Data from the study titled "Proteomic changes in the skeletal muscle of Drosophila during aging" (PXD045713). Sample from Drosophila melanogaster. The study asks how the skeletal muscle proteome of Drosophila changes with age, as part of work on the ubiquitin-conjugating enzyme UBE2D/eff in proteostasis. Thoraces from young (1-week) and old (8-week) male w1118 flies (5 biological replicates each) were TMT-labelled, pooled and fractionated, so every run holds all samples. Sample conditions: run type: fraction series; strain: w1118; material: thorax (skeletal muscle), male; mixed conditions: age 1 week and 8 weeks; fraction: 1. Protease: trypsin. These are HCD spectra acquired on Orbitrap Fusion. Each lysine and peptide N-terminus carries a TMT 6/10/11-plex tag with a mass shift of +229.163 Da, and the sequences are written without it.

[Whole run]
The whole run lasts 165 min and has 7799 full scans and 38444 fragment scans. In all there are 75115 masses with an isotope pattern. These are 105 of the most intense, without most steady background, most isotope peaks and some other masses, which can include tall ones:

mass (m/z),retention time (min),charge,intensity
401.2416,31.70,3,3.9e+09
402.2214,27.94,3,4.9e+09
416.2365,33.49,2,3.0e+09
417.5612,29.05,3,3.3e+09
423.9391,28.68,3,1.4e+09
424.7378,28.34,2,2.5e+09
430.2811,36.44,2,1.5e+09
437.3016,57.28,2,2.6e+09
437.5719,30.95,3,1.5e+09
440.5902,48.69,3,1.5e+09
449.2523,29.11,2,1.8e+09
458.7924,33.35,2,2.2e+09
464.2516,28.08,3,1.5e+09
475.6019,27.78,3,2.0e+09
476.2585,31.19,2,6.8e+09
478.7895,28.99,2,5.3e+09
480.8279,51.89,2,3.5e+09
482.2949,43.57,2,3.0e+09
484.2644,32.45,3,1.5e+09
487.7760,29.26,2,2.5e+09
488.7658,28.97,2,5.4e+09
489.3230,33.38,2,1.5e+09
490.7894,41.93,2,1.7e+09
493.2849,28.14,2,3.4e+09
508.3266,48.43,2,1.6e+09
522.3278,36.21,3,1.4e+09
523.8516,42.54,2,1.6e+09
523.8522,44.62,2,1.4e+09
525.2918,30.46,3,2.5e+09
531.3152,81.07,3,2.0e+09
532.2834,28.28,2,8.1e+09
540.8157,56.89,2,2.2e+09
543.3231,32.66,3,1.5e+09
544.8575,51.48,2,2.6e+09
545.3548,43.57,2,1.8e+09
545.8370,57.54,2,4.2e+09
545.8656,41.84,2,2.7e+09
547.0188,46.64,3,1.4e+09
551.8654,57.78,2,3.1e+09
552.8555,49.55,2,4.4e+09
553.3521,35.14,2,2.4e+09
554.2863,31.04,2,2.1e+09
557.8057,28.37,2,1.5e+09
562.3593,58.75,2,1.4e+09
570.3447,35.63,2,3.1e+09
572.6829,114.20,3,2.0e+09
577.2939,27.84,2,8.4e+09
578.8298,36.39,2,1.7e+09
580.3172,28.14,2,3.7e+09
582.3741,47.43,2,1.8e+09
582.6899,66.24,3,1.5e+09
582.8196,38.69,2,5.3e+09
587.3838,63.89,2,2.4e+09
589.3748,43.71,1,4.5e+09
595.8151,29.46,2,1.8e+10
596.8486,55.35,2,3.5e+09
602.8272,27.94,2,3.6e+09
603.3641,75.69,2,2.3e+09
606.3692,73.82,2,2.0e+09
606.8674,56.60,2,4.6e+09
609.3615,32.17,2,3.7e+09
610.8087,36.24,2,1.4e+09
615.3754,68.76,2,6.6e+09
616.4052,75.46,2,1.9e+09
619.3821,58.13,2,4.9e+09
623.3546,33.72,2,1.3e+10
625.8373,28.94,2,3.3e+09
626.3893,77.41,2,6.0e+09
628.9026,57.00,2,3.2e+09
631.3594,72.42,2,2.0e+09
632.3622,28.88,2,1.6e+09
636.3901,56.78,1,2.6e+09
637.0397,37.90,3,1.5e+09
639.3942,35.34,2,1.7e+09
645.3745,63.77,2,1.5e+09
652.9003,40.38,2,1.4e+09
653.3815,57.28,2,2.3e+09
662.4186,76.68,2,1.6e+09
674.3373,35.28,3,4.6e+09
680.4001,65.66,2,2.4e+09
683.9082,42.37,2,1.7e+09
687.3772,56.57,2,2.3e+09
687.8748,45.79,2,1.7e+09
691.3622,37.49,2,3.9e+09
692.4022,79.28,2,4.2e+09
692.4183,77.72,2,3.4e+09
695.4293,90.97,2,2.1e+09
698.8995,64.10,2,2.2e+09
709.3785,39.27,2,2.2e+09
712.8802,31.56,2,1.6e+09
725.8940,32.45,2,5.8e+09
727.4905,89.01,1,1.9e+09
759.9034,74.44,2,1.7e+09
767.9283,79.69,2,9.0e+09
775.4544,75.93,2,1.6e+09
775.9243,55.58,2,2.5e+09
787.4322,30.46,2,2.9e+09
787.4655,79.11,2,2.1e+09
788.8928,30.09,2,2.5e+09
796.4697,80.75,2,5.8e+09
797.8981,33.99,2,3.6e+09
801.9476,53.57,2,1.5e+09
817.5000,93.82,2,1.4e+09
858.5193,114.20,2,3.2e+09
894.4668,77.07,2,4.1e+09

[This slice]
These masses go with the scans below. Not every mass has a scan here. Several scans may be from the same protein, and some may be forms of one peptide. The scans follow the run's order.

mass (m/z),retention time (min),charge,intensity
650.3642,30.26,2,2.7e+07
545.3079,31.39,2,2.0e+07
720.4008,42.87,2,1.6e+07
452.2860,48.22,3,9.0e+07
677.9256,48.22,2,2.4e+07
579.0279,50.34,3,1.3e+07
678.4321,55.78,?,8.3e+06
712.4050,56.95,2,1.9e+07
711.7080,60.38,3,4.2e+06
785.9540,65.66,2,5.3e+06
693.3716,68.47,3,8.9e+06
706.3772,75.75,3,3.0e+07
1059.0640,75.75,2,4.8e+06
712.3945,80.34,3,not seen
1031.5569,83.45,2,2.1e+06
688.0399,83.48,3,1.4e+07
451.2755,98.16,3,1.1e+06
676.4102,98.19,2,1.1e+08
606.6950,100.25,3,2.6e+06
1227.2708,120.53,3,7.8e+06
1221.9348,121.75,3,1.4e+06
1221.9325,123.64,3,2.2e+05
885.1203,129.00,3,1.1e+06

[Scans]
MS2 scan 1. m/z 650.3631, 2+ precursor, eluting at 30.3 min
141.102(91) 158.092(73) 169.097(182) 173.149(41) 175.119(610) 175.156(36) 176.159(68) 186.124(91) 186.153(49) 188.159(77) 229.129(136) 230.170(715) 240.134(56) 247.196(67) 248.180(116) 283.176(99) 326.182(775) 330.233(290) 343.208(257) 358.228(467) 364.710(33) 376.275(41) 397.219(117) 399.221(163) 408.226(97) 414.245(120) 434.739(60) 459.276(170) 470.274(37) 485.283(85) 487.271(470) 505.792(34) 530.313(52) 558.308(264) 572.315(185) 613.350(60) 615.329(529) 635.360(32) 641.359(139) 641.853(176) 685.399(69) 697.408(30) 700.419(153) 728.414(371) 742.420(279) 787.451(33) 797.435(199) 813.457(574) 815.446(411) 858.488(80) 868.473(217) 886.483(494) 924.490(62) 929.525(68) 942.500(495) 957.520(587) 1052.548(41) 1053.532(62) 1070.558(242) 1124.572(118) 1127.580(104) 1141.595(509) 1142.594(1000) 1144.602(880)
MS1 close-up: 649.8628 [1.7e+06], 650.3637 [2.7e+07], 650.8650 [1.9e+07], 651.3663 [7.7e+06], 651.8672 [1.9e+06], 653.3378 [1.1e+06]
Ion assignments:
| m/z | ion |
|---|---|
| 141.102 | int. AP-CO |
| 158.092 | y1-NH3 |
| 169.097 | int. AP |
| 175.119 | y1 |
| 229.129 | y2-NH3 |
| 230.170 | intact tag |
| 240.134 | int. AAP |
| 326.182 | y3-NH3 |
| 330.233 | a1 |
| 343.208 | y3 |
| 358.228 | b1 |
| 397.219 | y4-NH3 |
| 414.245 | y4 |
| 459.276 | a2 |
| 485.283 | y5 |
| 487.271 | b2 |
| 530.313 | a3 |
| 558.308 | b3 |
| 572.315 | y6 |
| 615.329 | b4 |
| 641.359 | parent-H2O^2 |
| 641.853 | parent-NH3^2 |
| 685.399 | y7 |
| 700.419 | a5 |
| 728.414 | b5 |
| 742.420 | y8 |
| 787.451 | a6 |
| 797.435 | b6-H2O |
| 813.457 | y9 |
| 815.446 | b6 |
| 858.488 | a7 |
| 868.473 | b7-H2O |
| 886.483 | b7 |
| 924.490 | y10-H2O |
| 929.525 | a8 |
| 942.500 | y10 |
| 957.520 | b8 |
Rank 1: QEAGISAAPAR
Posterior probability: 99%
From: Adaptor protein complex AP-3 small chain sigma3 (or, Q9W1E8)

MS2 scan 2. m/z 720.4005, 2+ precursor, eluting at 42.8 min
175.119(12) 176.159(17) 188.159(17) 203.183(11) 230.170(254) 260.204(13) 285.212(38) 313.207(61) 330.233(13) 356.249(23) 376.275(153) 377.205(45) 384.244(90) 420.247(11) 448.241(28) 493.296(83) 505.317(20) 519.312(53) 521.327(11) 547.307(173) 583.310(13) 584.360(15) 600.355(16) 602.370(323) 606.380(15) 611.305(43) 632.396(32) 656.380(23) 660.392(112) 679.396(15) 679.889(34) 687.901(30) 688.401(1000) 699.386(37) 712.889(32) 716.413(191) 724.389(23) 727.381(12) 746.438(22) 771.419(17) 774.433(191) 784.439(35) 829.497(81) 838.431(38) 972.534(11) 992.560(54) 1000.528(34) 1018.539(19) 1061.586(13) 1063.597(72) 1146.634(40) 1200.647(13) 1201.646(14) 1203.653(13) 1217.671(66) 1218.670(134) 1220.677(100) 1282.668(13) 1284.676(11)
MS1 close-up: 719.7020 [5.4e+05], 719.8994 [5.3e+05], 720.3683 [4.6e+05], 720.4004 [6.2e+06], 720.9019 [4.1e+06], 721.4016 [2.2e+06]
Ion assignments:
| m/z | ion |
|---|---|
| 230.170 | intact tag |
| 376.275 | y1 |
| 377.205 | b1 |
| 384.244 | b2-CH4SO |
| 420.247 | a2 |
| 448.241 | b2 |
| 505.317 | y2 |
| 547.307 | b3-CH4SO |
| 583.310 | a3 |
| 584.360 | y3-H2O |
| 602.370 | y3 |
| 611.305 | b3 |
| 660.392 | b4-CH4SO |
| 688.401 | parent-CH4SO^2 |
| 699.386 | y4-NH3 |
| 716.413 | y4 |
| 724.389 | b4 |
| 774.433 | b5-CH4SO |
| 829.497 | y5 |
| 838.431 | b5 |
| 992.560 | y6 |
| 1000.528 | b7-CH4SO |
| 1063.597 | y7 |
Rank 1: M[Oxidation]AYINPEK
Posterior probability: 99%
From: Stress-induced-phosphoprotein 1 (Stip1, Q9VPN5)

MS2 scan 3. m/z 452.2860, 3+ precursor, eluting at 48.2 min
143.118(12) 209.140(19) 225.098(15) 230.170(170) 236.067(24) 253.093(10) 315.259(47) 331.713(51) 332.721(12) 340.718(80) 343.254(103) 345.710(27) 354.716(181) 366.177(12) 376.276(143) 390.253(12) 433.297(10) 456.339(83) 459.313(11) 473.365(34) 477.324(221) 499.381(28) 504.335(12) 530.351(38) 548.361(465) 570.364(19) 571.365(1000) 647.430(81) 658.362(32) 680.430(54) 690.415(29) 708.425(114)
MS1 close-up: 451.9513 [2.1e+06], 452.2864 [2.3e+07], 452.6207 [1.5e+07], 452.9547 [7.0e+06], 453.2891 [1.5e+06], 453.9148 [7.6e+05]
Ion assignments:
| m/z | ion |
|---|---|
| 225.098 | int. DH-CO |
| 230.170 | intact tag |
| 253.093 | int. DH |
| 315.259 | a1 |
| 343.254 | b1 |
| 345.710 | b4-H2O^2 |
| 354.716 | b4^2 |
| 366.177 | int. LDH |
| 376.276 | y1 |
| 456.339 | b2 |
| 459.313 | y2-H2O |
| 477.324 | y2 |
| 530.351 | y3-H2O |
| 548.361 | y3 |
| 571.365 | b3 |
| 647.430 | y4 |
| 680.430 | a4 |
| 690.415 | b4-H2O |
| 708.425 | b4 |
Rank 1: ILDHVATK
Posterior probability: 99%
From: LD36501p (CC4, Q9VX35)

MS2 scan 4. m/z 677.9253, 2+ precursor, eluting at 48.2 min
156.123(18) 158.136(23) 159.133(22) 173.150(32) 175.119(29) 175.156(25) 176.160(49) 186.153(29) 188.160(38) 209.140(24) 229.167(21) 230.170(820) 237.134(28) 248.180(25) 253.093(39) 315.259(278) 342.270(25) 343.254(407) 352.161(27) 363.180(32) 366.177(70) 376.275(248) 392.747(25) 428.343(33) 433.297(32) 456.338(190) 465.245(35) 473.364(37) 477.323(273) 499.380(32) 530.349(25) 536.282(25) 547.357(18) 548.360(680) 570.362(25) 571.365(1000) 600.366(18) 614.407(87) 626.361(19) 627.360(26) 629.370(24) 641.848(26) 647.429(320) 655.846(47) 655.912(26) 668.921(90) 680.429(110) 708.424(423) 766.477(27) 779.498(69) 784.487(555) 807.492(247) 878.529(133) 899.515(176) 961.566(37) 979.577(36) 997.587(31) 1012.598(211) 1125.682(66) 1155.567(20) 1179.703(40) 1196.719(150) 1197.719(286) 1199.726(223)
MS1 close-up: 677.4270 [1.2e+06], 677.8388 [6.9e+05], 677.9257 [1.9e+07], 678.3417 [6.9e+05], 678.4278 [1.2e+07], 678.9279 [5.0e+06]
The same neutral mass as scan 3, at another charge and at about the same time. Shared peaks include that scan's b1, b2, b3, b4, y1, y2, y3 and y4.
Ion assignments:
| m/z | ion |
|---|---|
| 209.140 | int. HV-CO |
| 230.170 | intact tag |
| 237.134 | int. HV |
| 253.093 | int. DH |
| 315.259 | a1 |
| 343.254 | b1 |
| 352.161 | int. DHV |
| 366.177 | int. LDH |
| 376.275 | y1 |
| 392.747 | y5^2 |
| 428.343 | a2 |
| 456.338 | b2 |
| 465.245 | int. LDHV |
| 477.323 | y2 |
| 530.349 | y3-H2O |
| 548.360 | y3 |
| 571.365 | b3 |
| 647.429 | y4 |
| 668.921 | parent-H2O^2 |
| 680.429 | a4 |
| 708.424 | b4 |
| 766.477 | y5-H2O |
| 779.498 | a5 |
| 784.487 | y5 |
| 807.492 | b5 |
| 878.529 | b6 |
| 899.515 | y6 |
| 961.566 | b7-H2O |
| 979.577 | b7 |
| 1012.598 | y7 |
Rank 1: ILDHVATK
Posterior probability: 99%
From: LD36501p (CC4, Q9VX35)

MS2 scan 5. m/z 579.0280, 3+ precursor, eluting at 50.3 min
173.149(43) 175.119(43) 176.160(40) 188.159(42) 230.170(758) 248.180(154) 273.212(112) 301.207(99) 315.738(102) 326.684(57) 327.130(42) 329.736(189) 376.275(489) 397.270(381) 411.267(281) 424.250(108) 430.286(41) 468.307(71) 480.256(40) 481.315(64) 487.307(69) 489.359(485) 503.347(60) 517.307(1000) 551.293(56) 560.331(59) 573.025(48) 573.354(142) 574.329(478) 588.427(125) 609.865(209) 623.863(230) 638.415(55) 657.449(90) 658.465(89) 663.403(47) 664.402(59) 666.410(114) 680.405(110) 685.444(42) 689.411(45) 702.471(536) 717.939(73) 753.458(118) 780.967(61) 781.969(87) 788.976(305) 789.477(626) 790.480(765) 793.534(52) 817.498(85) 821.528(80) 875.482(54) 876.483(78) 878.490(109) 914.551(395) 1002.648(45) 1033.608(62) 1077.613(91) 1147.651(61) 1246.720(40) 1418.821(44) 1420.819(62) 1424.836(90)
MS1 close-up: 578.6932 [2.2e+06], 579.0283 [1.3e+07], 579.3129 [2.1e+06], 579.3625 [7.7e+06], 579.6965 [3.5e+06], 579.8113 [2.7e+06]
Ion assignments:
| m/z | ion |
|---|---|
| 230.170 | intact tag |
| 273.212 | a1 |
| 301.207 | b1 |
| 327.130 | int. PDN |
| 329.736 | b2^2 |
| 376.275 | y1 |
| 411.267 | b3^2 |
| 489.359 | y2 |
| 517.307 | b5^2 |
| 573.025 | parent-H2O^3 |
| 573.354 | parent-NH3^3 |
| 574.329 | b6^2 |
| 588.427 | y3 |
| 623.863 | b7^2 |
| 658.465 | b2 |
| 680.405 | b8^2 |
| 685.444 | y4-NH3 |
| 702.471 | y4 |
| 717.939 | y8^2 |
| 793.534 | a3 |
| 817.498 | y5 |
| 821.528 | b3 |
| 914.551 | y6 |
| 1033.608 | b5 |
| 1077.613 | y7 |
| 1147.651 | b6 |
| 1246.720 | b7 |
Rank 1: AKYPDNVLK
Posterior probability: 99%
From: Failed axon connections (fax, Q95RI5)

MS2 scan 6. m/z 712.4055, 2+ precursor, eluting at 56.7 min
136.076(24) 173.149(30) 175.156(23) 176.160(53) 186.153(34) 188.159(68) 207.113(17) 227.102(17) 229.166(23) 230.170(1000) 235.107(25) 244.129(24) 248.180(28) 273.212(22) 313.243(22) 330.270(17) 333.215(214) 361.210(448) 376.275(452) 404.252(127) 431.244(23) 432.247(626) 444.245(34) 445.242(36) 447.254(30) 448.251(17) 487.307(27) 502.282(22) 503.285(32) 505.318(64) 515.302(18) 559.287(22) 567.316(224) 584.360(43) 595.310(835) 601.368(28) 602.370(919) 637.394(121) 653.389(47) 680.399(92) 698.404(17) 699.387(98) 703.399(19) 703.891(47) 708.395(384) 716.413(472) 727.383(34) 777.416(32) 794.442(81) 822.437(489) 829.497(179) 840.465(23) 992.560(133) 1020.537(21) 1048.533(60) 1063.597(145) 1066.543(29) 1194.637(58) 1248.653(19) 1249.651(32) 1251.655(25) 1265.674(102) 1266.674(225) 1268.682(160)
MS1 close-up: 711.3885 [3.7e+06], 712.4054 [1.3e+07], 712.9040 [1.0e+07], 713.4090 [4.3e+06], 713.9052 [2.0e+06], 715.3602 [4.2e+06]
Against scan 2, this peptide measures about 15.99 Da lighter. The peaks in common include scan 2's y1, y2, y3, y4, y5, y6 and y7. Moved by the same mass: that scan's b1 to 361.210, b2 to 432.247, b3 to 595.310, b4 to 708.395, b5 to 822.437.
Ion assignments:
| m/z | ion |
|---|---|
| 136.076 | imm(Y) |
| 207.113 | int. AY-CO |
| 227.102 | int. PE |
| 230.170 | intact tag |
| 235.107 | int. AY |
| 333.215 | a1 |
| 361.210 | b1 |
| 376.275 | y1 |
| 404.252 | a2 |
| 432.247 | b2 |
| 487.307 | y2-H2O |
| 505.318 | y2 |
| 567.316 | a3 |
| 584.360 | y3-H2O |
| 595.310 | b3 |
| 602.370 | y3 |
| 680.399 | a4 |
| 698.404 | y4-H2O |
| 699.387 | y4-NH3 |
| 703.399 | parent-H2O^2 |
| 703.891 | parent-NH3^2 |
| 708.395 | b4 |
| 716.413 | y4 |
| 794.442 | a5 |
| 822.437 | b5 |
| 829.497 | y5 |
| 992.560 | y6 |
| 1020.537 | a7 |
| 1048.533 | b7 |
| 1063.597 | y7 |
Rank 1: MAYINPEK
Posterior probability: 99%
From: Stress-induced-phosphoprotein 1 (Stip1, Q9VPN5)

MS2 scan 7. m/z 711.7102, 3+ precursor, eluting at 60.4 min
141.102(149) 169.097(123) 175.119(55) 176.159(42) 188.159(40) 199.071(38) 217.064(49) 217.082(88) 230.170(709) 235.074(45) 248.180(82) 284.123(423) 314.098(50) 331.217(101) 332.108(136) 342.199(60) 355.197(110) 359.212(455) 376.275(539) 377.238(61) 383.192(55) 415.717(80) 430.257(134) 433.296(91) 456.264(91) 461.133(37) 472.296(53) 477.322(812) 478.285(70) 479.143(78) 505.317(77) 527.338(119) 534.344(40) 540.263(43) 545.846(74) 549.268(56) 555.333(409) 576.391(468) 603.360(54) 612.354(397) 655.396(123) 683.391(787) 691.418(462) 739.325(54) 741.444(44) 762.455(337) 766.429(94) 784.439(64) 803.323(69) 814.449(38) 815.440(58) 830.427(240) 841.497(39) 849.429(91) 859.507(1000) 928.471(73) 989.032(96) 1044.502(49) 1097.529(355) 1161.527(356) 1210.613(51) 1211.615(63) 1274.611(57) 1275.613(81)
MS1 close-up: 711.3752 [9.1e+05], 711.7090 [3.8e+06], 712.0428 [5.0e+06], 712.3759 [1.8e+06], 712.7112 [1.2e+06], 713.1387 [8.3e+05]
Ion assignments:
| m/z | ion |
|---|---|
| 141.102 | int. PA-CO |
| 169.097 | int. PA |
| 199.071 | int. SE-H2O |
| 217.064 | int. M[Oxidation]S-H2O |
| 217.082 | int. SE |
| 230.170 | intact tag |
| 235.074 | int. M[Oxidation]S |
| 284.123 | int. PAD |
| 314.098 | int. SED-H2O |
| 331.217 | a1 |
| 332.108 | int. SED |
| 359.212 | b1 |
| 376.275 | y1 |
| 383.192 | int. PADV |
| 430.257 | y6^2 |
| 456.264 | b2 |
| 477.322 | y2 |
| 478.285 | y7-NH3^2 |
| 479.143 | int. M[Oxidation]SED |
| 527.338 | a3 |
| 555.333 | b3 |
| 576.391 | y3 |
| 612.354 | b4 |
| 655.396 | a5 |
| 683.391 | b5 |
| 691.418 | y4 |
| 762.455 | y5 |
| 766.429 | b6-CH4SO |
| 830.427 | b6 |
| 841.497 | y6-H2O |
| 859.507 | y6 |
| 1097.529 | b9-CH4SO |
| 1161.527 | b9 |
| 1210.613 | b10-CH4SO |
| 1211.615 | b10-CH4SO+i |
| 1274.611 | b10 |
| 1275.613 | b10+i |
Rank 1: EPVGAM[Oxidation]SEDLPADVTK
Posterior probability: 99%
From: serine--tRNA ligase (SerRS, Q9VQL1)

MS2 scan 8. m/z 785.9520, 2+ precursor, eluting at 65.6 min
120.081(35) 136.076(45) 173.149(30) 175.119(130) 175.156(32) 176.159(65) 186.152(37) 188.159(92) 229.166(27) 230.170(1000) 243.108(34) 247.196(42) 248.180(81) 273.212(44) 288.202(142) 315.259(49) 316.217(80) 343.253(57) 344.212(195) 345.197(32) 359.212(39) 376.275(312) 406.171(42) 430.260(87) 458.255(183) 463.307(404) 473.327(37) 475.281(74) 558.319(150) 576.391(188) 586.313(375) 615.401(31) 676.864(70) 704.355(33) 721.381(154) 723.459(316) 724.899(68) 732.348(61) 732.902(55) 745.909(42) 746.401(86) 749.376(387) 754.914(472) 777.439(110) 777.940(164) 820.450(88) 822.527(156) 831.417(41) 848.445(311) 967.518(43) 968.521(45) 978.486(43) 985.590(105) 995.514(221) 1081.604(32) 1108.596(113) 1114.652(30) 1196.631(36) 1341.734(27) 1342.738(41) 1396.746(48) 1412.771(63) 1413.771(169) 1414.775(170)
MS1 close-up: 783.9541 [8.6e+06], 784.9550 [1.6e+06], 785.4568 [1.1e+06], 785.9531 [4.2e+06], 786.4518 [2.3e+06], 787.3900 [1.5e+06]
Ion assignments:
| m/z | ion |
|---|---|
| 120.081 | imm(F) |
| 136.076 | imm(Y) |
| 230.170 | intact tag |
| 243.108 | int. NQ |
| 316.217 | a1 |
| 344.212 | b1 |
| 376.275 | y1 |
| 406.171 | int. NQY |
| 430.260 | a2 |
| 458.255 | b2 |
| 463.307 | y2 |
| 558.319 | a3 |
| 576.391 | y3 |
| 586.313 | b3 |
| 721.381 | a4 |
| 723.459 | y4 |
| 732.348 | b4-NH3 |
| 749.376 | b4 |
| 777.439 | parent-NH3^2 |
| 777.940 | parent-NH3^2+i |
| 820.450 | a5 |
| 822.527 | y5 |
| 831.417 | b5-NH3 |
| 848.445 | b5 |
| 967.518 | a6 |
| 968.521 | a6+i |
| 978.486 | b6-NH3 |
| 985.590 | y6 |
| 995.514 | b6 |
| 1108.596 | b7 |
Rank 1: NNQYVFISK
Posterior probability: 99%
From: GH11385p (Irc, Q9VEP8)

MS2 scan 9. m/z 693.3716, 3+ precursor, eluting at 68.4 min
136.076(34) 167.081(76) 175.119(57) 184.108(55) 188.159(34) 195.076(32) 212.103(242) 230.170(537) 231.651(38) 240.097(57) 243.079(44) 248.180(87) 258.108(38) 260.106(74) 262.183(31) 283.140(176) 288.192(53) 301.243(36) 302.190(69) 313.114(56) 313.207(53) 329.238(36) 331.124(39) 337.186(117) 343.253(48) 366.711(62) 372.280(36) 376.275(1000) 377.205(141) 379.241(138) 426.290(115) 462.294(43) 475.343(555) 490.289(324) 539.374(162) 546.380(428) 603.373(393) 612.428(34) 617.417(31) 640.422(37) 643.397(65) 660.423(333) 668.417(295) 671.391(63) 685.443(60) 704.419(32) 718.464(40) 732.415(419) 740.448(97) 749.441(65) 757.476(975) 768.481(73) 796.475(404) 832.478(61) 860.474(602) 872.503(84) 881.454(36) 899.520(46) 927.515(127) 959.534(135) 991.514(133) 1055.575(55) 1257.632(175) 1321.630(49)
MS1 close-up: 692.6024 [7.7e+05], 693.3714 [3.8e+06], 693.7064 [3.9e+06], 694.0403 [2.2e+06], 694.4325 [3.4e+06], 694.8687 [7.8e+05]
Ion assignments:
| m/z | ion |
|---|---|
| 184.108 | int. PN-CO |
| 212.103 | int. PN |
| 230.170 | intact tag |
| 240.097 | int. EQ-H2O |
| 258.108 | int. EQ |
| 260.106 | int. QM |
| 283.140 | int. PNA |
| 313.114 | int. QSD-H2O |
| 331.124 | int. QSD |
| 376.275 | y1 |
| 377.205 | b1 |
| 379.241 | y5^2 |
| 426.290 | b2-CH4SO |
| 462.294 | a2 |
| 475.343 | y2 |
| 490.289 | b2 |
| 539.374 | b3-CH4SO |
| 546.380 | y3 |
| 603.373 | b3 |
| 643.397 | y4-NH3 |
| 660.423 | y4 |
| 668.417 | b4-CH4SO |
| 704.419 | a4 |
| 732.415 | b4 |
| 740.448 | y5-NH3 |
| 757.476 | y5 |
| 796.475 | b5-CH4SO |
| 832.478 | a5 |
| 860.474 | b5 |
| 872.503 | y6 |
| 927.515 | b6-CH4SO |
| 959.534 | y7 |
| 991.514 | b6 |
| 1055.575 | b7-CH4SO |
| 1257.632 | b9-CH4SO |
| 1321.630 | b9 |
Rank 1: M[Oxidation]ILEQMQSDPNAVK
Posterior probability: 99%
From: Stress-induced-phosphoprotein 1 (Stip1, Q9VPN5)

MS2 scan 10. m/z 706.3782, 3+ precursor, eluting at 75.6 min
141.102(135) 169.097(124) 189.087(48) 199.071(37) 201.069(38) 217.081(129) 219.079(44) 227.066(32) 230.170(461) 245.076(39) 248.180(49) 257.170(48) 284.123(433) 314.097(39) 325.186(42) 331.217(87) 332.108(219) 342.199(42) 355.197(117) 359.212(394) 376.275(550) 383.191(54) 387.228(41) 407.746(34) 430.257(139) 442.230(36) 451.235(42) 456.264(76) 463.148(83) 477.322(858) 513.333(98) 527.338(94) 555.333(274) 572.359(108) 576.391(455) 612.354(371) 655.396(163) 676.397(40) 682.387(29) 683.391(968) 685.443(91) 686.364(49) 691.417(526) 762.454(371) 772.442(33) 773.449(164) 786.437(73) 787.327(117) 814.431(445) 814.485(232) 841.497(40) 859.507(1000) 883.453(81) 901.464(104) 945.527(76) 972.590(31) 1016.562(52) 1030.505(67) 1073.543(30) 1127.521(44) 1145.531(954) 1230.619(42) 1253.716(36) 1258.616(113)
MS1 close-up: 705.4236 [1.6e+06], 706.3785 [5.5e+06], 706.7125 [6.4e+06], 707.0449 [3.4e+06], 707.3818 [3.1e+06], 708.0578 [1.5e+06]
Compared with scan 7, the neutral mass is about 16.00 Da lighter. The peaks in common include scan 7's b5, y1, y2, y3, y4, y5, y6 and y6^2. Shifted by that mass: that scan's b6 to 814.431, b9 to 1145.531, b10 to 1258.616.
Ion assignments:
| m/z | ion |
|---|---|
| 141.102 | int. PA-CO |
| 169.097 | int. PA |
| 189.087 | int. SE-CO |
| 199.071 | int. SE-H2O |
| 201.069 | int. MS-H2O |
| 217.081 | int. SE |
| 219.079 | int. MS |
| 227.066 | int. ED-H2O |
| 230.170 | intact tag |
| 245.076 | int. ED |
| 284.123 | int. PAD |
| 314.097 | int. SED-H2O |
| 325.186 | int. PVGA |
| 331.217 | a1 |
| 332.108 | int. SED |
| 359.212 | b1 |
| 376.275 | y1 |
| 383.191 | int. PADV |
| 430.257 | y6^2 |
| 456.264 | b2 |
| 463.148 | int. MSED |
| 477.322 | y2 |
| 527.338 | a3 |
| 555.333 | b3 |
| 576.391 | y3 |
| 612.354 | b4 |
| 655.396 | a5 |
| 683.391 | b5 |
| 691.417 | y4 |
| 762.454 | y5 |
| 786.437 | a6 |
| 814.431 | b6 |
| 841.497 | y6-H2O |
| 859.507 | y6 |
| 883.453 | b7-H2O |
| 901.464 | b7 |
| 972.590 | y7 |
| 1030.505 | b8 |
| 1127.521 | b9-H2O |
| 1145.531 | b9 |
| 1230.619 | a10 |
| 1258.616 | b10 |
Rank 1: EPVGAMSEDLPADVTK
Posterior probability: 99%
From: serine--tRNA ligase (SerRS, Q9VQL1)

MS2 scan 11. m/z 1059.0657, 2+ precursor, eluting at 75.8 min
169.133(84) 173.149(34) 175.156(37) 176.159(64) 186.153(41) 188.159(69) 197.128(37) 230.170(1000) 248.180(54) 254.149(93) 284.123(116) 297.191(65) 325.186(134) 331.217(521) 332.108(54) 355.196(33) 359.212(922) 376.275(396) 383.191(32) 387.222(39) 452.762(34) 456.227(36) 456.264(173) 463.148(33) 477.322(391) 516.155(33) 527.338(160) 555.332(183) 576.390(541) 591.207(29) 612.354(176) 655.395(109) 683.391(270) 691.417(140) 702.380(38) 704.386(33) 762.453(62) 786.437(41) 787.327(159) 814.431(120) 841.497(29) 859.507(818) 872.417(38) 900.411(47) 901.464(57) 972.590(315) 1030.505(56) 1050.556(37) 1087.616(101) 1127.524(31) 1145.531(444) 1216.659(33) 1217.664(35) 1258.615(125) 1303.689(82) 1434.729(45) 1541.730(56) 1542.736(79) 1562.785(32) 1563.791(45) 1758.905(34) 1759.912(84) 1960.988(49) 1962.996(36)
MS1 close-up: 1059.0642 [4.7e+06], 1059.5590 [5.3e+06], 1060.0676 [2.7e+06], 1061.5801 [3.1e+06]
Same neutral mass as scan 10, at another charge and at about the same time. Recurring here: scan 10's b10, y1, y2, y3, y4, y5, y6 and y7.
Ion assignments:
| m/z | ion |
|---|---|
| 169.133 | int. PV-CO |
| 197.128 | int. PV |
| 230.170 | intact tag |
| 254.149 | int. PVG |
| 284.123 | int. PAD |
| 325.186 | int. PVGA |
| 331.217 | a1 |
| 332.108 | int. SED |
| 359.212 | b1 |
| 376.275 | y1 |
| 383.191 | int. PADV |
| 456.227 | int. PVGAM |
| 456.264 | b2 |
| 463.148 | int. MSED |
| 477.322 | y2 |
| 527.338 | a3 |
| 555.332 | b3 |
| 576.390 | y3 |
| 612.354 | b4 |
| 655.395 | a5 |
| 683.391 | b5 |
| 691.417 | y4 |
| 762.453 | y5 |
| 786.437 | a6 |
| 814.431 | b6 |
| 841.497 | y6-H2O |
| 859.507 | y6 |
| 901.464 | b7 |
| 972.590 | y7 |
| 1030.505 | b8 |
| 1050.556 | parent-NH3^2 |
| 1087.616 | y8 |
| 1127.524 | b9-H2O |
| 1145.531 | b9 |
| 1216.659 | y9 |
| 1217.664 | y9+i |
| 1258.615 | b10 |
| 1303.689 | y10 |
| 1434.729 | y11 |
| 1541.730 | b13 |
| 1542.736 | b13+i |
| 1562.785 | y13 |
| 1563.791 | y13+i |
| 1758.905 | y15 |
Rank 1: EPVGAMSEDLPADVTK
Posterior probability: 99%
From: serine--tRNA ligase (SerRS, Q9VQL1)

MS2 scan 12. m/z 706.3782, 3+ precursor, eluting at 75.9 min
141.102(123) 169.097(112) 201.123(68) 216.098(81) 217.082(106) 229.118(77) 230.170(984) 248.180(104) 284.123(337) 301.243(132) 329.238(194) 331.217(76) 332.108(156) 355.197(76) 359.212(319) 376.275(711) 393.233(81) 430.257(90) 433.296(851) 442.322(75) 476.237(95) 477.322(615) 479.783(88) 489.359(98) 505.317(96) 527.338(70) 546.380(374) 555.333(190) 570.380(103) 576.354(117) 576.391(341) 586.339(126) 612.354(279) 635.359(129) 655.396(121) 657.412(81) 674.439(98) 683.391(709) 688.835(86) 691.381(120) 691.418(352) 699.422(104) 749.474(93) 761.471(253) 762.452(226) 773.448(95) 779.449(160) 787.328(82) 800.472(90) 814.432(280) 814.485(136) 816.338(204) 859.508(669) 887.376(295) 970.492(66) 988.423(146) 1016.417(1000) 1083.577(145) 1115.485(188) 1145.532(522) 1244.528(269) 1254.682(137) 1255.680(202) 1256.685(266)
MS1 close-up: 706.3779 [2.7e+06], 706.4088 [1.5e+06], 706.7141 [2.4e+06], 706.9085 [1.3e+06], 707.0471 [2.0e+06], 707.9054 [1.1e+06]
Same precursor as scan 10 and at about the same time. Recurring here: scan 10's b9, y1, y2, y3, y4, y5, y6 and y6^2.
Ion assignments:
| m/z | ion |
|---|---|
| 230.170 | intact tag |
| 284.123 | int. PAD |
| 331.217 | a1 |
| 332.108 | int. SED |
| 359.212 | b1 |
| 376.275 | y1 |
| 430.257 | y6^2 |
| 477.322 | y2 |
| 527.338 | a3 |
| 555.333 | b3 |
| 576.391 | y3 |
| 612.354 | b4 |
| 655.396 | a5 |
| 683.391 | b5 |
| 691.418 | y4 |
| 762.452 | y5 |
| 814.432 | b6 |
| 859.508 | y6 |
| 1145.532 | b9 |
Rank 1: EPVGAMSEDLPADVTK
Posterior probability: 99%
From: serine--tRNA ligase (SerRS, Q9VQL1)

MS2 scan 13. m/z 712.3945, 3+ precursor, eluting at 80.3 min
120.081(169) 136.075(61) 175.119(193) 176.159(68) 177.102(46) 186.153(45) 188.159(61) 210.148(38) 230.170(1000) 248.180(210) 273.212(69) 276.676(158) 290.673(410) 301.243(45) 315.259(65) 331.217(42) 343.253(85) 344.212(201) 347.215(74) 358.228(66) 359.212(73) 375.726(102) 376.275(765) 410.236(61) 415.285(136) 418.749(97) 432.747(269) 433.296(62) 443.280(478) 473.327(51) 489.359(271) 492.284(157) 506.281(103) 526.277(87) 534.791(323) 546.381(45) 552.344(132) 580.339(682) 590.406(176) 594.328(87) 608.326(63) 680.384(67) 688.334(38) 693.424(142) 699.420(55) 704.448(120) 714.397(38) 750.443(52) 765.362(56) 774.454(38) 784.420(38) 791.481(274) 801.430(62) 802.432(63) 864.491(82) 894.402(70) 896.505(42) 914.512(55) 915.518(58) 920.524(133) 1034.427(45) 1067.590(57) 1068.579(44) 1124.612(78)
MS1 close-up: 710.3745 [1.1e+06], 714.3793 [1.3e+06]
Ion assignments:
| m/z | ion |
|---|---|
| 120.081 | imm(F) |
| 230.170 | intact tag |
| 290.673 | b3^2 |
| 344.212 | b1 |
| 347.215 | b4^2 |
| 375.726 | b5^2 |
| 376.275 | y1 |
| 415.285 | a2 |
| 432.747 | b6^2 |
| 443.280 | b2 |
| 489.359 | y2 |
| 506.281 | b7^2 |
| 526.277 | b8-NH3^2 |
| 534.791 | b8^2 |
| 552.344 | a3 |
| 580.339 | b3 |
| 590.406 | y3 |
| 608.326 | b9^2 |
| 693.424 | b4 |
| 704.448 | y4 |
| 750.443 | b5 |
| 774.454 | y5-NH3 |
| 791.481 | y5 |
| 864.491 | b6 |
| 920.524 | y6 |
| 1067.590 | y7 |
| 1068.579 | b8 |
| 1124.612 | y8 |
Rank 1: NVHIGNFGFESNTLK
Posterior probability: 99%
From: Pseudouridylate synthase 7 homolog (Pus7, Q9VSK9)

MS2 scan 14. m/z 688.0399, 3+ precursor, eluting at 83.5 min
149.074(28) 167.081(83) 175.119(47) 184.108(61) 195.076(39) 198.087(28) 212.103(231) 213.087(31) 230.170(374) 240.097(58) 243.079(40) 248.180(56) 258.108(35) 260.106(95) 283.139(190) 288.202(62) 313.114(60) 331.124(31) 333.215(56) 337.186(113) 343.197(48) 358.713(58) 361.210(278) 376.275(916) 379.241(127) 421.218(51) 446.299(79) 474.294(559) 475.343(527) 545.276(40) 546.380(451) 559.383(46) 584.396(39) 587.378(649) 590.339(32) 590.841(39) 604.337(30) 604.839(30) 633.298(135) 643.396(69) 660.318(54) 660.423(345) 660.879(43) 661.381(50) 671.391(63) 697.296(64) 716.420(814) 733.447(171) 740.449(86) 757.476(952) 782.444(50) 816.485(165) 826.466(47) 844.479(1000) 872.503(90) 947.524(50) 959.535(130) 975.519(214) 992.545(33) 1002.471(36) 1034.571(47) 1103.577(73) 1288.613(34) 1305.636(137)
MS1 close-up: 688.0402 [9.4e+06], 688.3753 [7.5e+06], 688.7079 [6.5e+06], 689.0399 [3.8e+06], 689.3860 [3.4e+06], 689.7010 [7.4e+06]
Compared with scan 9, this peptide measures about 16.00 Da lighter. Recurring here: scan 9's y1, y2, y3, y4, y5, y5^2, y6 and y7. Moved by the same mass: scan 9's b1 to 361.210, b2 to 474.294, b3 to 587.378, b4 to 716.420, b5 to 844.479.
Ion assignments:
| m/z | ion |
|---|---|
| 184.108 | int. PN-CO |
| 212.103 | int. PN |
| 213.087 | int. DP |
| 230.170 | intact tag |
| 240.097 | int. EQ-H2O |
| 258.108 | int. EQ |
| 260.106 | int. QM |
| 283.139 | int. PNA |
| 313.114 | int. QSD-H2O |
| 331.124 | int. QSD |
| 333.215 | a1 |
| 361.210 | b1 |
| 376.275 | y1 |
| 379.241 | y5^2 |
| 446.299 | a2 |
| 474.294 | b2 |
| 475.343 | y2 |
| 546.380 | y3 |
| 559.383 | a3 |
| 587.378 | b3 |
| 643.396 | y4-NH3 |
| 660.423 | y4 |
| 716.420 | b4 |
| 740.449 | y5-NH3 |
| 757.476 | y5 |
| 816.485 | a5 |
| 826.466 | b5-H2O |
| 844.479 | b5 |
| 872.503 | y6 |
| 947.524 | a6 |
| 959.535 | y7 |
| 975.519 | b6 |
| 1103.577 | b7 |
| 1288.613 | b9-NH3 |
| 1305.636 | b9 |
Rank 1: MILEQMQSDPNAVK
Posterior probability: 99%
From: Stress-induced-phosphoprotein 1 (Stip1, Q9VPN5)

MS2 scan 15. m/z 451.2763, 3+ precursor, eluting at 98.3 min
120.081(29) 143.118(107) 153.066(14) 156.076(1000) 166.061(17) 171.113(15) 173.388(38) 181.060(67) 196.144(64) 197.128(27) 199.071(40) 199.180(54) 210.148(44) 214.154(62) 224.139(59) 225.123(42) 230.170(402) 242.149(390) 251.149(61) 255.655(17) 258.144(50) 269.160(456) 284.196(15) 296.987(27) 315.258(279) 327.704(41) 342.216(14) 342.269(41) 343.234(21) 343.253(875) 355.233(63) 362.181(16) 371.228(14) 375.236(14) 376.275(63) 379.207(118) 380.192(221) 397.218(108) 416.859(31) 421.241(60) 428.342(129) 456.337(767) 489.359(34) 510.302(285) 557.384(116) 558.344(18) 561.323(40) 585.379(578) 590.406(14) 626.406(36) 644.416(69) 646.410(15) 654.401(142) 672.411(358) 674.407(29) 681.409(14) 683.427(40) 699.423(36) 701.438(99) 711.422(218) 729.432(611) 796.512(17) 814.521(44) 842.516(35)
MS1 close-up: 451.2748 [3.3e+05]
Ion assignments:
| m/z | ion |
|---|---|
| 143.118 | int. GI-CO |
| 156.076 | y1 |
| 171.113 | int. GI |
| 214.154 | int. IQ-CO |
| 230.170 | intact tag |
| 242.149 | int. IQ |
| 251.149 | y2-H2O |
| 255.655 | y4^2 |
| 258.144 | int. SGI |
| 269.160 | y2 |
| 284.196 | int. GII |
| 315.258 | a1 |
| 343.253 | b1 |
| 355.233 | int. IIQ |
| 371.228 | int. SGII |
| 379.207 | y3-H2O |
| 380.192 | y3-NH3 |
| 397.218 | y3 |
| 428.342 | a2 |
| 456.337 | b2 |
| 510.302 | y4 |
| 557.384 | a3 |
| 585.379 | b3 |
| 644.416 | a4 |
| 654.401 | b4-H2O |
| 672.411 | b4 |
| 701.438 | a5 |
| 711.422 | b5-H2O |
| 729.432 | b5 |
| 814.521 | a6 |
| 842.516 | b6 |
Rank 1: LLESGIIQIH
Posterior probability: 99%
From: Stress-induced-phosphoprotein 1 (Stip1, Q9VPN5)

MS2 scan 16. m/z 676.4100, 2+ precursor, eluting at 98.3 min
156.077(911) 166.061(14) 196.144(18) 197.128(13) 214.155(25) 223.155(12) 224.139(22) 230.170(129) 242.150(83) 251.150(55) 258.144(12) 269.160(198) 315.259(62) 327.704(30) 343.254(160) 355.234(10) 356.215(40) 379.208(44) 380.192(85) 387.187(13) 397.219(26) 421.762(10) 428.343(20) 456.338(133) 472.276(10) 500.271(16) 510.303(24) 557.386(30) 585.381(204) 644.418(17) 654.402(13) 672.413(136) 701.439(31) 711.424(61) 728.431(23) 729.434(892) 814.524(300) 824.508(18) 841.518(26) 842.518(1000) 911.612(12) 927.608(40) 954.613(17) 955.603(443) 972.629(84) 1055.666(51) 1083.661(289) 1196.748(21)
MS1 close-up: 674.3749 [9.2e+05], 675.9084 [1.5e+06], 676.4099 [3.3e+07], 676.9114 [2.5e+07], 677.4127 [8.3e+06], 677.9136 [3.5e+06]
The same neutral mass as scan 15, in a different charge state and at about the same time. The peaks in common include scan 15's b3, b4, b5, b6, y1, y2, y3 and y4.
Ion assignments:
| m/z | ion |
|---|---|
| 156.077 | y1 |
| 214.155 | int. IQ-CO |
| 230.170 | intact tag |
| 242.150 | int. IQ |
| 251.150 | y2-H2O |
| 258.144 | int. SGI |
| 269.160 | y2 |
| 315.259 | a1 |
| 343.254 | b1 |
| 355.234 | int. IIQ |
| 379.208 | y3-H2O |
| 380.192 | y3-NH3 |
| 387.187 | int. LESG |
| 397.219 | y3 |
| 428.343 | a2 |
| 456.338 | b2 |
| 510.303 | y4 |
| 557.386 | a3 |
| 585.381 | b3 |
| 644.418 | a4 |
| 654.402 | b4-H2O |
| 672.413 | b4 |
| 701.439 | a5 |
| 711.424 | b5-H2O |
| 729.434 | b5 |
| 814.524 | a6 |
| 824.508 | b6-H2O |
| 842.518 | b6 |
| 927.608 | a7 |
| 955.603 | b7 |
| 1055.666 | a8 |
| 1083.661 | b8 |
| 1196.748 | b9 |
Rank 1: LLESGIIQIH
Posterior probability: 99%
From: Stress-induced-phosphoprotein 1 (Stip1, Q9VPN5)

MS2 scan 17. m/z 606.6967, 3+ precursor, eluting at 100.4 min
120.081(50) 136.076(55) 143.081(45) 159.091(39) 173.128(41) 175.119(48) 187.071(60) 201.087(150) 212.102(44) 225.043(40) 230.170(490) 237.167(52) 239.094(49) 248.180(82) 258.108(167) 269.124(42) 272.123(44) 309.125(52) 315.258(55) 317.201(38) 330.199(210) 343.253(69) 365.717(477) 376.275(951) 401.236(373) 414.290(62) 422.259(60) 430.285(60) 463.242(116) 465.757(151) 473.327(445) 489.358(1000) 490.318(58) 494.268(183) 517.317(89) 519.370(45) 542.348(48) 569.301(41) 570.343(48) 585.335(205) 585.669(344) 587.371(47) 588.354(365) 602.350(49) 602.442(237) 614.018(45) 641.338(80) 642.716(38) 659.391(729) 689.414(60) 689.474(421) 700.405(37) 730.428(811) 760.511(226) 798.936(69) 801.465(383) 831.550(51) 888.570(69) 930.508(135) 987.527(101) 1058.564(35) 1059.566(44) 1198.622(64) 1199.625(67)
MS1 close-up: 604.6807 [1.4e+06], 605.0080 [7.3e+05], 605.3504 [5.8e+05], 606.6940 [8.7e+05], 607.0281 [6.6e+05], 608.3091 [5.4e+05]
Ion assignments:
| m/z | ion |
|---|---|
| 143.081 | int. AA |
| 187.071 | int. EG |
| 201.087 | int. AE |
| 230.170 | intact tag |
| 258.108 | int. AEG |
| 272.123 | int. AAE |
| 317.201 | b1 |
| 376.275 | y1 |
| 430.285 | b2 |
| 489.358 | y2 |
| 517.317 | b3 |
| 570.343 | b4-H2O |
| 588.354 | b4 |
| 602.442 | y3 |
| 659.391 | b5 |
| 689.474 | y4 |
| 730.428 | b6 |
| 760.511 | y5 |
| 801.465 | b7 |
| 831.550 | y6 |
| 888.570 | y7 |
| 930.508 | b8 |
| 987.527 | b9 |
| 1058.564 | b10 |
| 1059.566 | b10+i |
| 1198.622 | b12-H2O |
| 1199.625 | b12-H2O+i |
Rank 1: SLSAAAAEGAASLLK
Posterior probability: 99%
From: I[[h]] channel, isoform E (Ih, A1Z9N7)

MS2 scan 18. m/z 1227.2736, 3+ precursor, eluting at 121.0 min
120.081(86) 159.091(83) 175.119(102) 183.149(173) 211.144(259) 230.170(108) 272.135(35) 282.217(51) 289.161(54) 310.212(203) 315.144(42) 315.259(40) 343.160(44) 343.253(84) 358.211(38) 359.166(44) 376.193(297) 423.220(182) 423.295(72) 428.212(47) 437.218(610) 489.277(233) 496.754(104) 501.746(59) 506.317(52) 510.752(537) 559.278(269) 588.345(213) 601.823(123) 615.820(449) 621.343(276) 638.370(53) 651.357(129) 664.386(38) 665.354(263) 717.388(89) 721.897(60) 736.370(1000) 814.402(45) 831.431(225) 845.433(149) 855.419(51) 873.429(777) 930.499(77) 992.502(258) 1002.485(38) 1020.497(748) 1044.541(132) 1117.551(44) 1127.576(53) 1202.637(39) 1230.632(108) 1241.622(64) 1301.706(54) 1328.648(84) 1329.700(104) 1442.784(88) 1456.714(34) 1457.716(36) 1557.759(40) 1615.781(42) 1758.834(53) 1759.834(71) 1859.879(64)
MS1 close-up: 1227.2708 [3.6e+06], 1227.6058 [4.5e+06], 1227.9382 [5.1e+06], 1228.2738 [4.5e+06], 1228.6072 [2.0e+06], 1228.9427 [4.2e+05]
Ion assignments:
| m/z | ion |
|---|---|
| 120.081 | imm(F) |
| 159.091 | imm(W) |
| 175.119 | y1 |
| 183.149 | int. PL-CO |
| 211.144 | int. PL |
| 230.170 | intact tag |
| 272.135 | y2-NH3 |
| 289.161 | y2 |
| 310.212 | int. PLV |
| 315.144 | int. WQ |
| 315.259 | a1 |
| 343.160 | int. VNE |
| 343.253 | b1 |
| 358.211 | int. FPL |
| 359.166 | y3-NH3 |
| 376.193 | y3 |
| 423.295 | int. PLVI |
| 428.212 | b5-H2O^2 |
| 437.218 | b5^2 |
| 489.277 | y4 |
| 501.746 | b6-H2O^2 |
| 506.317 | b2 |
| 510.752 | b6^2 |
| 559.278 | b7^2 |
| 588.345 | y5 |
| 615.820 | b8^2 |
| 621.343 | b3 |
| 665.354 | b9^2 |
| 717.388 | y6 |
| 721.897 | b10^2 |
| 736.370 | b4 |
| 814.402 | y7-NH3 |
| 831.431 | y7 |
| 845.433 | a5 |
| 855.419 | b5-H2O |
| 873.429 | b5 |
| 930.499 | y8 |
| 992.502 | b15-H2O^2 |
| 1002.485 | b6-H2O |
| 1020.497 | b6 |
| 1044.541 | y9 |
| 1117.551 | b7 |
| 1127.576 | y10-CH4SO |
| 1202.637 | a8 |
| 1230.632 | b8 |
| 1241.622 | y11-CH4SO |
| 1301.706 | a9 |
| 1328.648 | y12-CH4SO |
| 1329.700 | b9 |
| 1442.784 | b10 |
| 1456.714 | y13-CH4SO |
| 1457.716 | y13-CH4SO+i |
| 1557.759 | y14-CH4SO |
| 1758.834 | y17-CH4SO |
| 1759.834 | y17-CH4SO+i |
| 1859.879 | y18-CH4SO |
Rank 1: LYDDHFPLVIWQTGSGTQSNM[Oxidation]NVNEVISNR
Posterior probability: 98%
From: fumarate hydratase (Fum1, Q8SXM1)

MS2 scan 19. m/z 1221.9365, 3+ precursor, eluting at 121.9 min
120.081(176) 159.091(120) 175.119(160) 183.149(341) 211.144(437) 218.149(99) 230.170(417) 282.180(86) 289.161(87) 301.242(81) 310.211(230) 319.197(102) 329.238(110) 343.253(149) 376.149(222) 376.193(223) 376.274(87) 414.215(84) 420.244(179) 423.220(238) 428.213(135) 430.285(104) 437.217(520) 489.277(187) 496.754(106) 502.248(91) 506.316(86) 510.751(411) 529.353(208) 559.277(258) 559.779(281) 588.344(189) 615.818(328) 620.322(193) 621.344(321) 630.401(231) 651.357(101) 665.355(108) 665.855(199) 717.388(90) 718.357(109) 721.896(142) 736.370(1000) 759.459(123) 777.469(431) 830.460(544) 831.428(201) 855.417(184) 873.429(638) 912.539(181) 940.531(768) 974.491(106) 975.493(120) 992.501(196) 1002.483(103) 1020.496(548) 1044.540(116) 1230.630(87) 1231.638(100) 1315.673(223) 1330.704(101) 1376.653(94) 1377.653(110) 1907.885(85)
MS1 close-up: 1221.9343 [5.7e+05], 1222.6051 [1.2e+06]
Relative to scan 18, this peptide measures about 16.01 Da lighter. The peaks in common include that scan's y1, y2, y3, y4, y5, y6, y7 and y9.
Ion assignments:
| m/z | ion |
|---|---|
| 120.081 | imm(F) |
| 159.091 | imm(W) |
| 175.119 | y1 |
| 183.149 | int. PL-CO |
| 211.144 | int. PL |
| 230.170 | intact tag |
| 289.161 | y2 |
| 310.211 | int. PLV |
| 343.253 | b1 |
| 376.193 | y3 |
| 428.213 | b5-H2O^2 |
| 437.217 | b5^2 |
| 489.277 | y4 |
| 506.316 | b2 |
| 510.751 | b6^2 |
| 559.277 | b7^2 |
| 559.779 | b7^2+i |
| 588.344 | y5 |
| 615.818 | b8^2 |
| 621.344 | b3 |
| 665.355 | b9^2 |
| 717.388 | y6 |
| 718.357 | b4-H2O |
| 721.896 | b10^2 |
| 736.370 | b4 |
| 831.428 | y7 |
| 855.417 | b5-H2O |
| 873.429 | b5 |
| 992.501 | b15-H2O^2 |
| 1002.483 | b6-H2O |
| 1020.496 | b6 |
| 1044.540 | y9 |
| 1230.630 | b8 |
| 1231.638 | b8+i |
| 1376.653 | y12 |
| 1377.653 | y12+i |
| 1907.885 | y18 |
Rank 1: LYDDHFPLVIWQTGSGTQSNMNVNEVISNR
Posterior probability: 99%
From: fumarate hydratase (Fum1, Q8SXM1)

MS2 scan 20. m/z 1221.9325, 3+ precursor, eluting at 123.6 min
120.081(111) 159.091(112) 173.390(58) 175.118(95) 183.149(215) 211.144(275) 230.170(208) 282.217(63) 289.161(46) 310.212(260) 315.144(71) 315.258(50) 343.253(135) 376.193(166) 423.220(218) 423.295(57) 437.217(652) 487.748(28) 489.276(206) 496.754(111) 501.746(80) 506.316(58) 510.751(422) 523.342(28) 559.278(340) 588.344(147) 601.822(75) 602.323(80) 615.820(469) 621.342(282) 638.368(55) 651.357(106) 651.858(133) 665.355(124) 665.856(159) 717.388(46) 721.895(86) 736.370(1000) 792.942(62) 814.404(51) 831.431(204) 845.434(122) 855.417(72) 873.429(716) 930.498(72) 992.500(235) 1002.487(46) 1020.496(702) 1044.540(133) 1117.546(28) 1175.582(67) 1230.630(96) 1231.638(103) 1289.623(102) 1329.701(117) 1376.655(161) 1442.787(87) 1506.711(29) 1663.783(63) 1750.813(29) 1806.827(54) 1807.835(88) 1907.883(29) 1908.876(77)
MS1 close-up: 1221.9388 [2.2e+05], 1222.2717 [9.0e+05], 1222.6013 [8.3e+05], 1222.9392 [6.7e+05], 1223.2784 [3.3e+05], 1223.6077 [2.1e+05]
Same precursor as scan 19, but 2 min later. The peaks in common include that scan's y3, y4, y5, y6, y7, y9, y12 and y18.
Ion assignments:
| m/z | ion |
|---|---|
| 120.081 | imm(F) |
| 159.091 | imm(W) |
| 175.118 | y1 |
| 183.149 | int. PL-CO |
| 211.144 | int. PL |
| 230.170 | intact tag |
| 289.161 | y2 |
| 310.212 | int. PLV |
| 315.144 | int. WQ |
| 315.258 | a1 |
| 343.253 | b1 |
| 376.193 | y3 |
| 423.295 | int. PLVI |
| 437.217 | b5^2 |
| 489.276 | y4 |
| 501.746 | b6-H2O^2 |
| 506.316 | b2 |
| 510.751 | b6^2 |
| 559.278 | b7^2 |
| 588.344 | y5 |
| 615.820 | b8^2 |
| 621.342 | b3 |
| 665.355 | b9^2 |
| 665.856 | b9^2+i |
| 717.388 | y6 |
| 721.895 | b10^2 |
| 736.370 | b4 |
| 814.404 | y7-NH3 |
| 831.431 | y7 |
| 845.434 | a5 |
| 855.417 | b5-H2O |
| 873.429 | b5 |
| 930.498 | y8 |
| 992.500 | b15-H2O^2 |
| 1002.487 | b6-H2O |
| 1020.496 | b6 |
| 1044.540 | y9 |
| 1117.546 | b7 |
| 1175.582 | y10 |
| 1230.630 | b8 |
| 1231.638 | b8+i |
| 1289.623 | y11 |
| 1329.701 | b9 |
| 1376.655 | y12 |
| 1442.787 | b10 |
| 1806.827 | y17 |
| 1807.835 | y17+i |
| 1907.883 | y18 |
Rank 1: LYDDHFPLVIWQTGSGTQSNMNVNEVISNR
Posterior probability: 90%
From: fumarate hydratase (Fum1, Q8SXM1)

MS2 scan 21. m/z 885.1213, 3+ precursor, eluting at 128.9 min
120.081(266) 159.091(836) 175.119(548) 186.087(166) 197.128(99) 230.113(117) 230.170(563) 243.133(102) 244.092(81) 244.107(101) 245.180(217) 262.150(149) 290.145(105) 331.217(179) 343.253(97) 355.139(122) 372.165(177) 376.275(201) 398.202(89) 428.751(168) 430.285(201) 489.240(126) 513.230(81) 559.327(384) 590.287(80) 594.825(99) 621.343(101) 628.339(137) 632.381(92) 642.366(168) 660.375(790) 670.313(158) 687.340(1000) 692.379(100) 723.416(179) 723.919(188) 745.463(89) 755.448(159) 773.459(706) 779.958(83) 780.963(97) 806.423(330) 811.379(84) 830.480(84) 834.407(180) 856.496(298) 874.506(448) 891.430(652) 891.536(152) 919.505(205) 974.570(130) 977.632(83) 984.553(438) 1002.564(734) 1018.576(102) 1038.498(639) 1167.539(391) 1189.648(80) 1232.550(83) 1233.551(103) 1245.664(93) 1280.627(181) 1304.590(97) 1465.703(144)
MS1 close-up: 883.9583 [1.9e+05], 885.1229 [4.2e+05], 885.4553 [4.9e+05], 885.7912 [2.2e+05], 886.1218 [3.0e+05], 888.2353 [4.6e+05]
Ion assignments:
| m/z | ion |
|---|---|
| 120.081 | imm(F) |
| 159.091 | imm(W) |
| 175.119 | y1 |
| 186.087 | int. GQ |
| 230.113 | int. TQ |
| 230.170 | intact tag |
| 243.133 | int. LE |
| 244.092 | int. QD |
| 244.107 | int. WG |
| 290.145 | y2 |
| 331.217 | b1 |
| 372.165 | int. QWG |
| 398.202 | int. PTAQ |
| 430.285 | b2 |
| 489.240 | y4 |
| 513.230 | int. PTAQD |
| 559.327 | b3 |
| 590.287 | y5 |
| 632.381 | a4 |
| 642.366 | b4-H2O |
| 660.375 | b4 |
| 670.313 | y6-NH3 |
| 687.340 | y6 |
| 745.463 | a5 |
| 755.448 | b5-H2O |
| 773.459 | b5 |
| 834.407 | y7 |
| 856.496 | b6-H2O |
| 874.506 | b6 |
| 891.430 | y8 |
| 974.570 | a7 |
| 984.553 | b7-H2O |
| 1002.564 | b7 |
| 1038.498 | y9 |
| 1167.539 | y10 |
| 1245.664 | b9 |
| 1280.627 | y11 |
| 1465.703 | y13 |
Rank 1: TVETLTQWGQLEFGFPTAQDR
Posterior probability: 99%
From: GH10609p (yellow-d, Q9W1R1)

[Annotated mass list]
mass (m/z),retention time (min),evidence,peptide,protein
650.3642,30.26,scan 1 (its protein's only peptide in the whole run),QEAGISAAPAR,Adaptor protein complex AP-3 small chain sigma3 (Q9W1E8) (rests on one peptide)
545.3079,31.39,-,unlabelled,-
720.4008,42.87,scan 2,M[Oxidation]AYINPEK,Stip1
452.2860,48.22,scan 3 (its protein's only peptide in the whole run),ILDHVATK,CC4 (rests on one peptide)
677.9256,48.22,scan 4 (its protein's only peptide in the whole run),ILDHVATK,CC4 (rests on one peptide)
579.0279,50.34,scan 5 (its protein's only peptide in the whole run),AKYPDNVLK,fax (rests on one peptide)
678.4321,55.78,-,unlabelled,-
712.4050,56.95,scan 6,MAYINPEK,Stip1
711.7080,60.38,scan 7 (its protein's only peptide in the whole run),EPVGAM[Oxidation]SEDLPADVTK,SerRS (rests on one peptide)
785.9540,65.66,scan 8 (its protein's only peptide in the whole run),NNQYVFISK,Irc (rests on one peptide)
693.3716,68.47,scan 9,M[Oxidation]ILEQMQSDPNAVK,Stip1
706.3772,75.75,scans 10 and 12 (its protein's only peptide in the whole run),EPVGAMSEDLPADVTK,SerRS (rests on one peptide)
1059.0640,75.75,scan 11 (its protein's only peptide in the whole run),EPVGAMSEDLPADVTK,SerRS (rests on one peptide)
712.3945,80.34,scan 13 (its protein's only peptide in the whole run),NVHIGNFGFESNTLK,Pus7 (rests on one peptide)
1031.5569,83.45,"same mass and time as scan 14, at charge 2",MILEQMQSDPNAVK,Stip1
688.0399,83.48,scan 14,MILEQMQSDPNAVK,Stip1
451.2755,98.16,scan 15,LLESGIIQIH,Stip1
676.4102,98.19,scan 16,LLESGIIQIH,Stip1
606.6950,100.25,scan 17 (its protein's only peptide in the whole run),SLSAAAAEGAASLLK,"I[[h]] channel, isoform E (A1Z9N7) (rests on one peptide)"
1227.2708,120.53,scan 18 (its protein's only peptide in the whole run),LYDDHFPLVIWQTGSGTQSNM[Oxidation]NVNEVISNR,Fum1 (rests on one peptide)
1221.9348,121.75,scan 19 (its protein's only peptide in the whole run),LYDDHFPLVIWQTGSGTQSNMNVNEVISNR,Fum1 (rests on one peptide)
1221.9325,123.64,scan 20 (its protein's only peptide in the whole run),LYDDHFPLVIWQTGSGTQSNMNVNEVISNR,Fum1 (rests on one peptide)
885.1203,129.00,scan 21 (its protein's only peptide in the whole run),TVETLTQWGQLEFGFPTAQDR,yellow-d (rests on one peptide)

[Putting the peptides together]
- Scans 2, 6, 9, 14, 15 and 16: 3 peptides of Stress-induced-phosphoprotein 1 (Stip1, Q9VPN5). These scans cover residues 302-309, 453-466 and 481-490 of its 490 residues.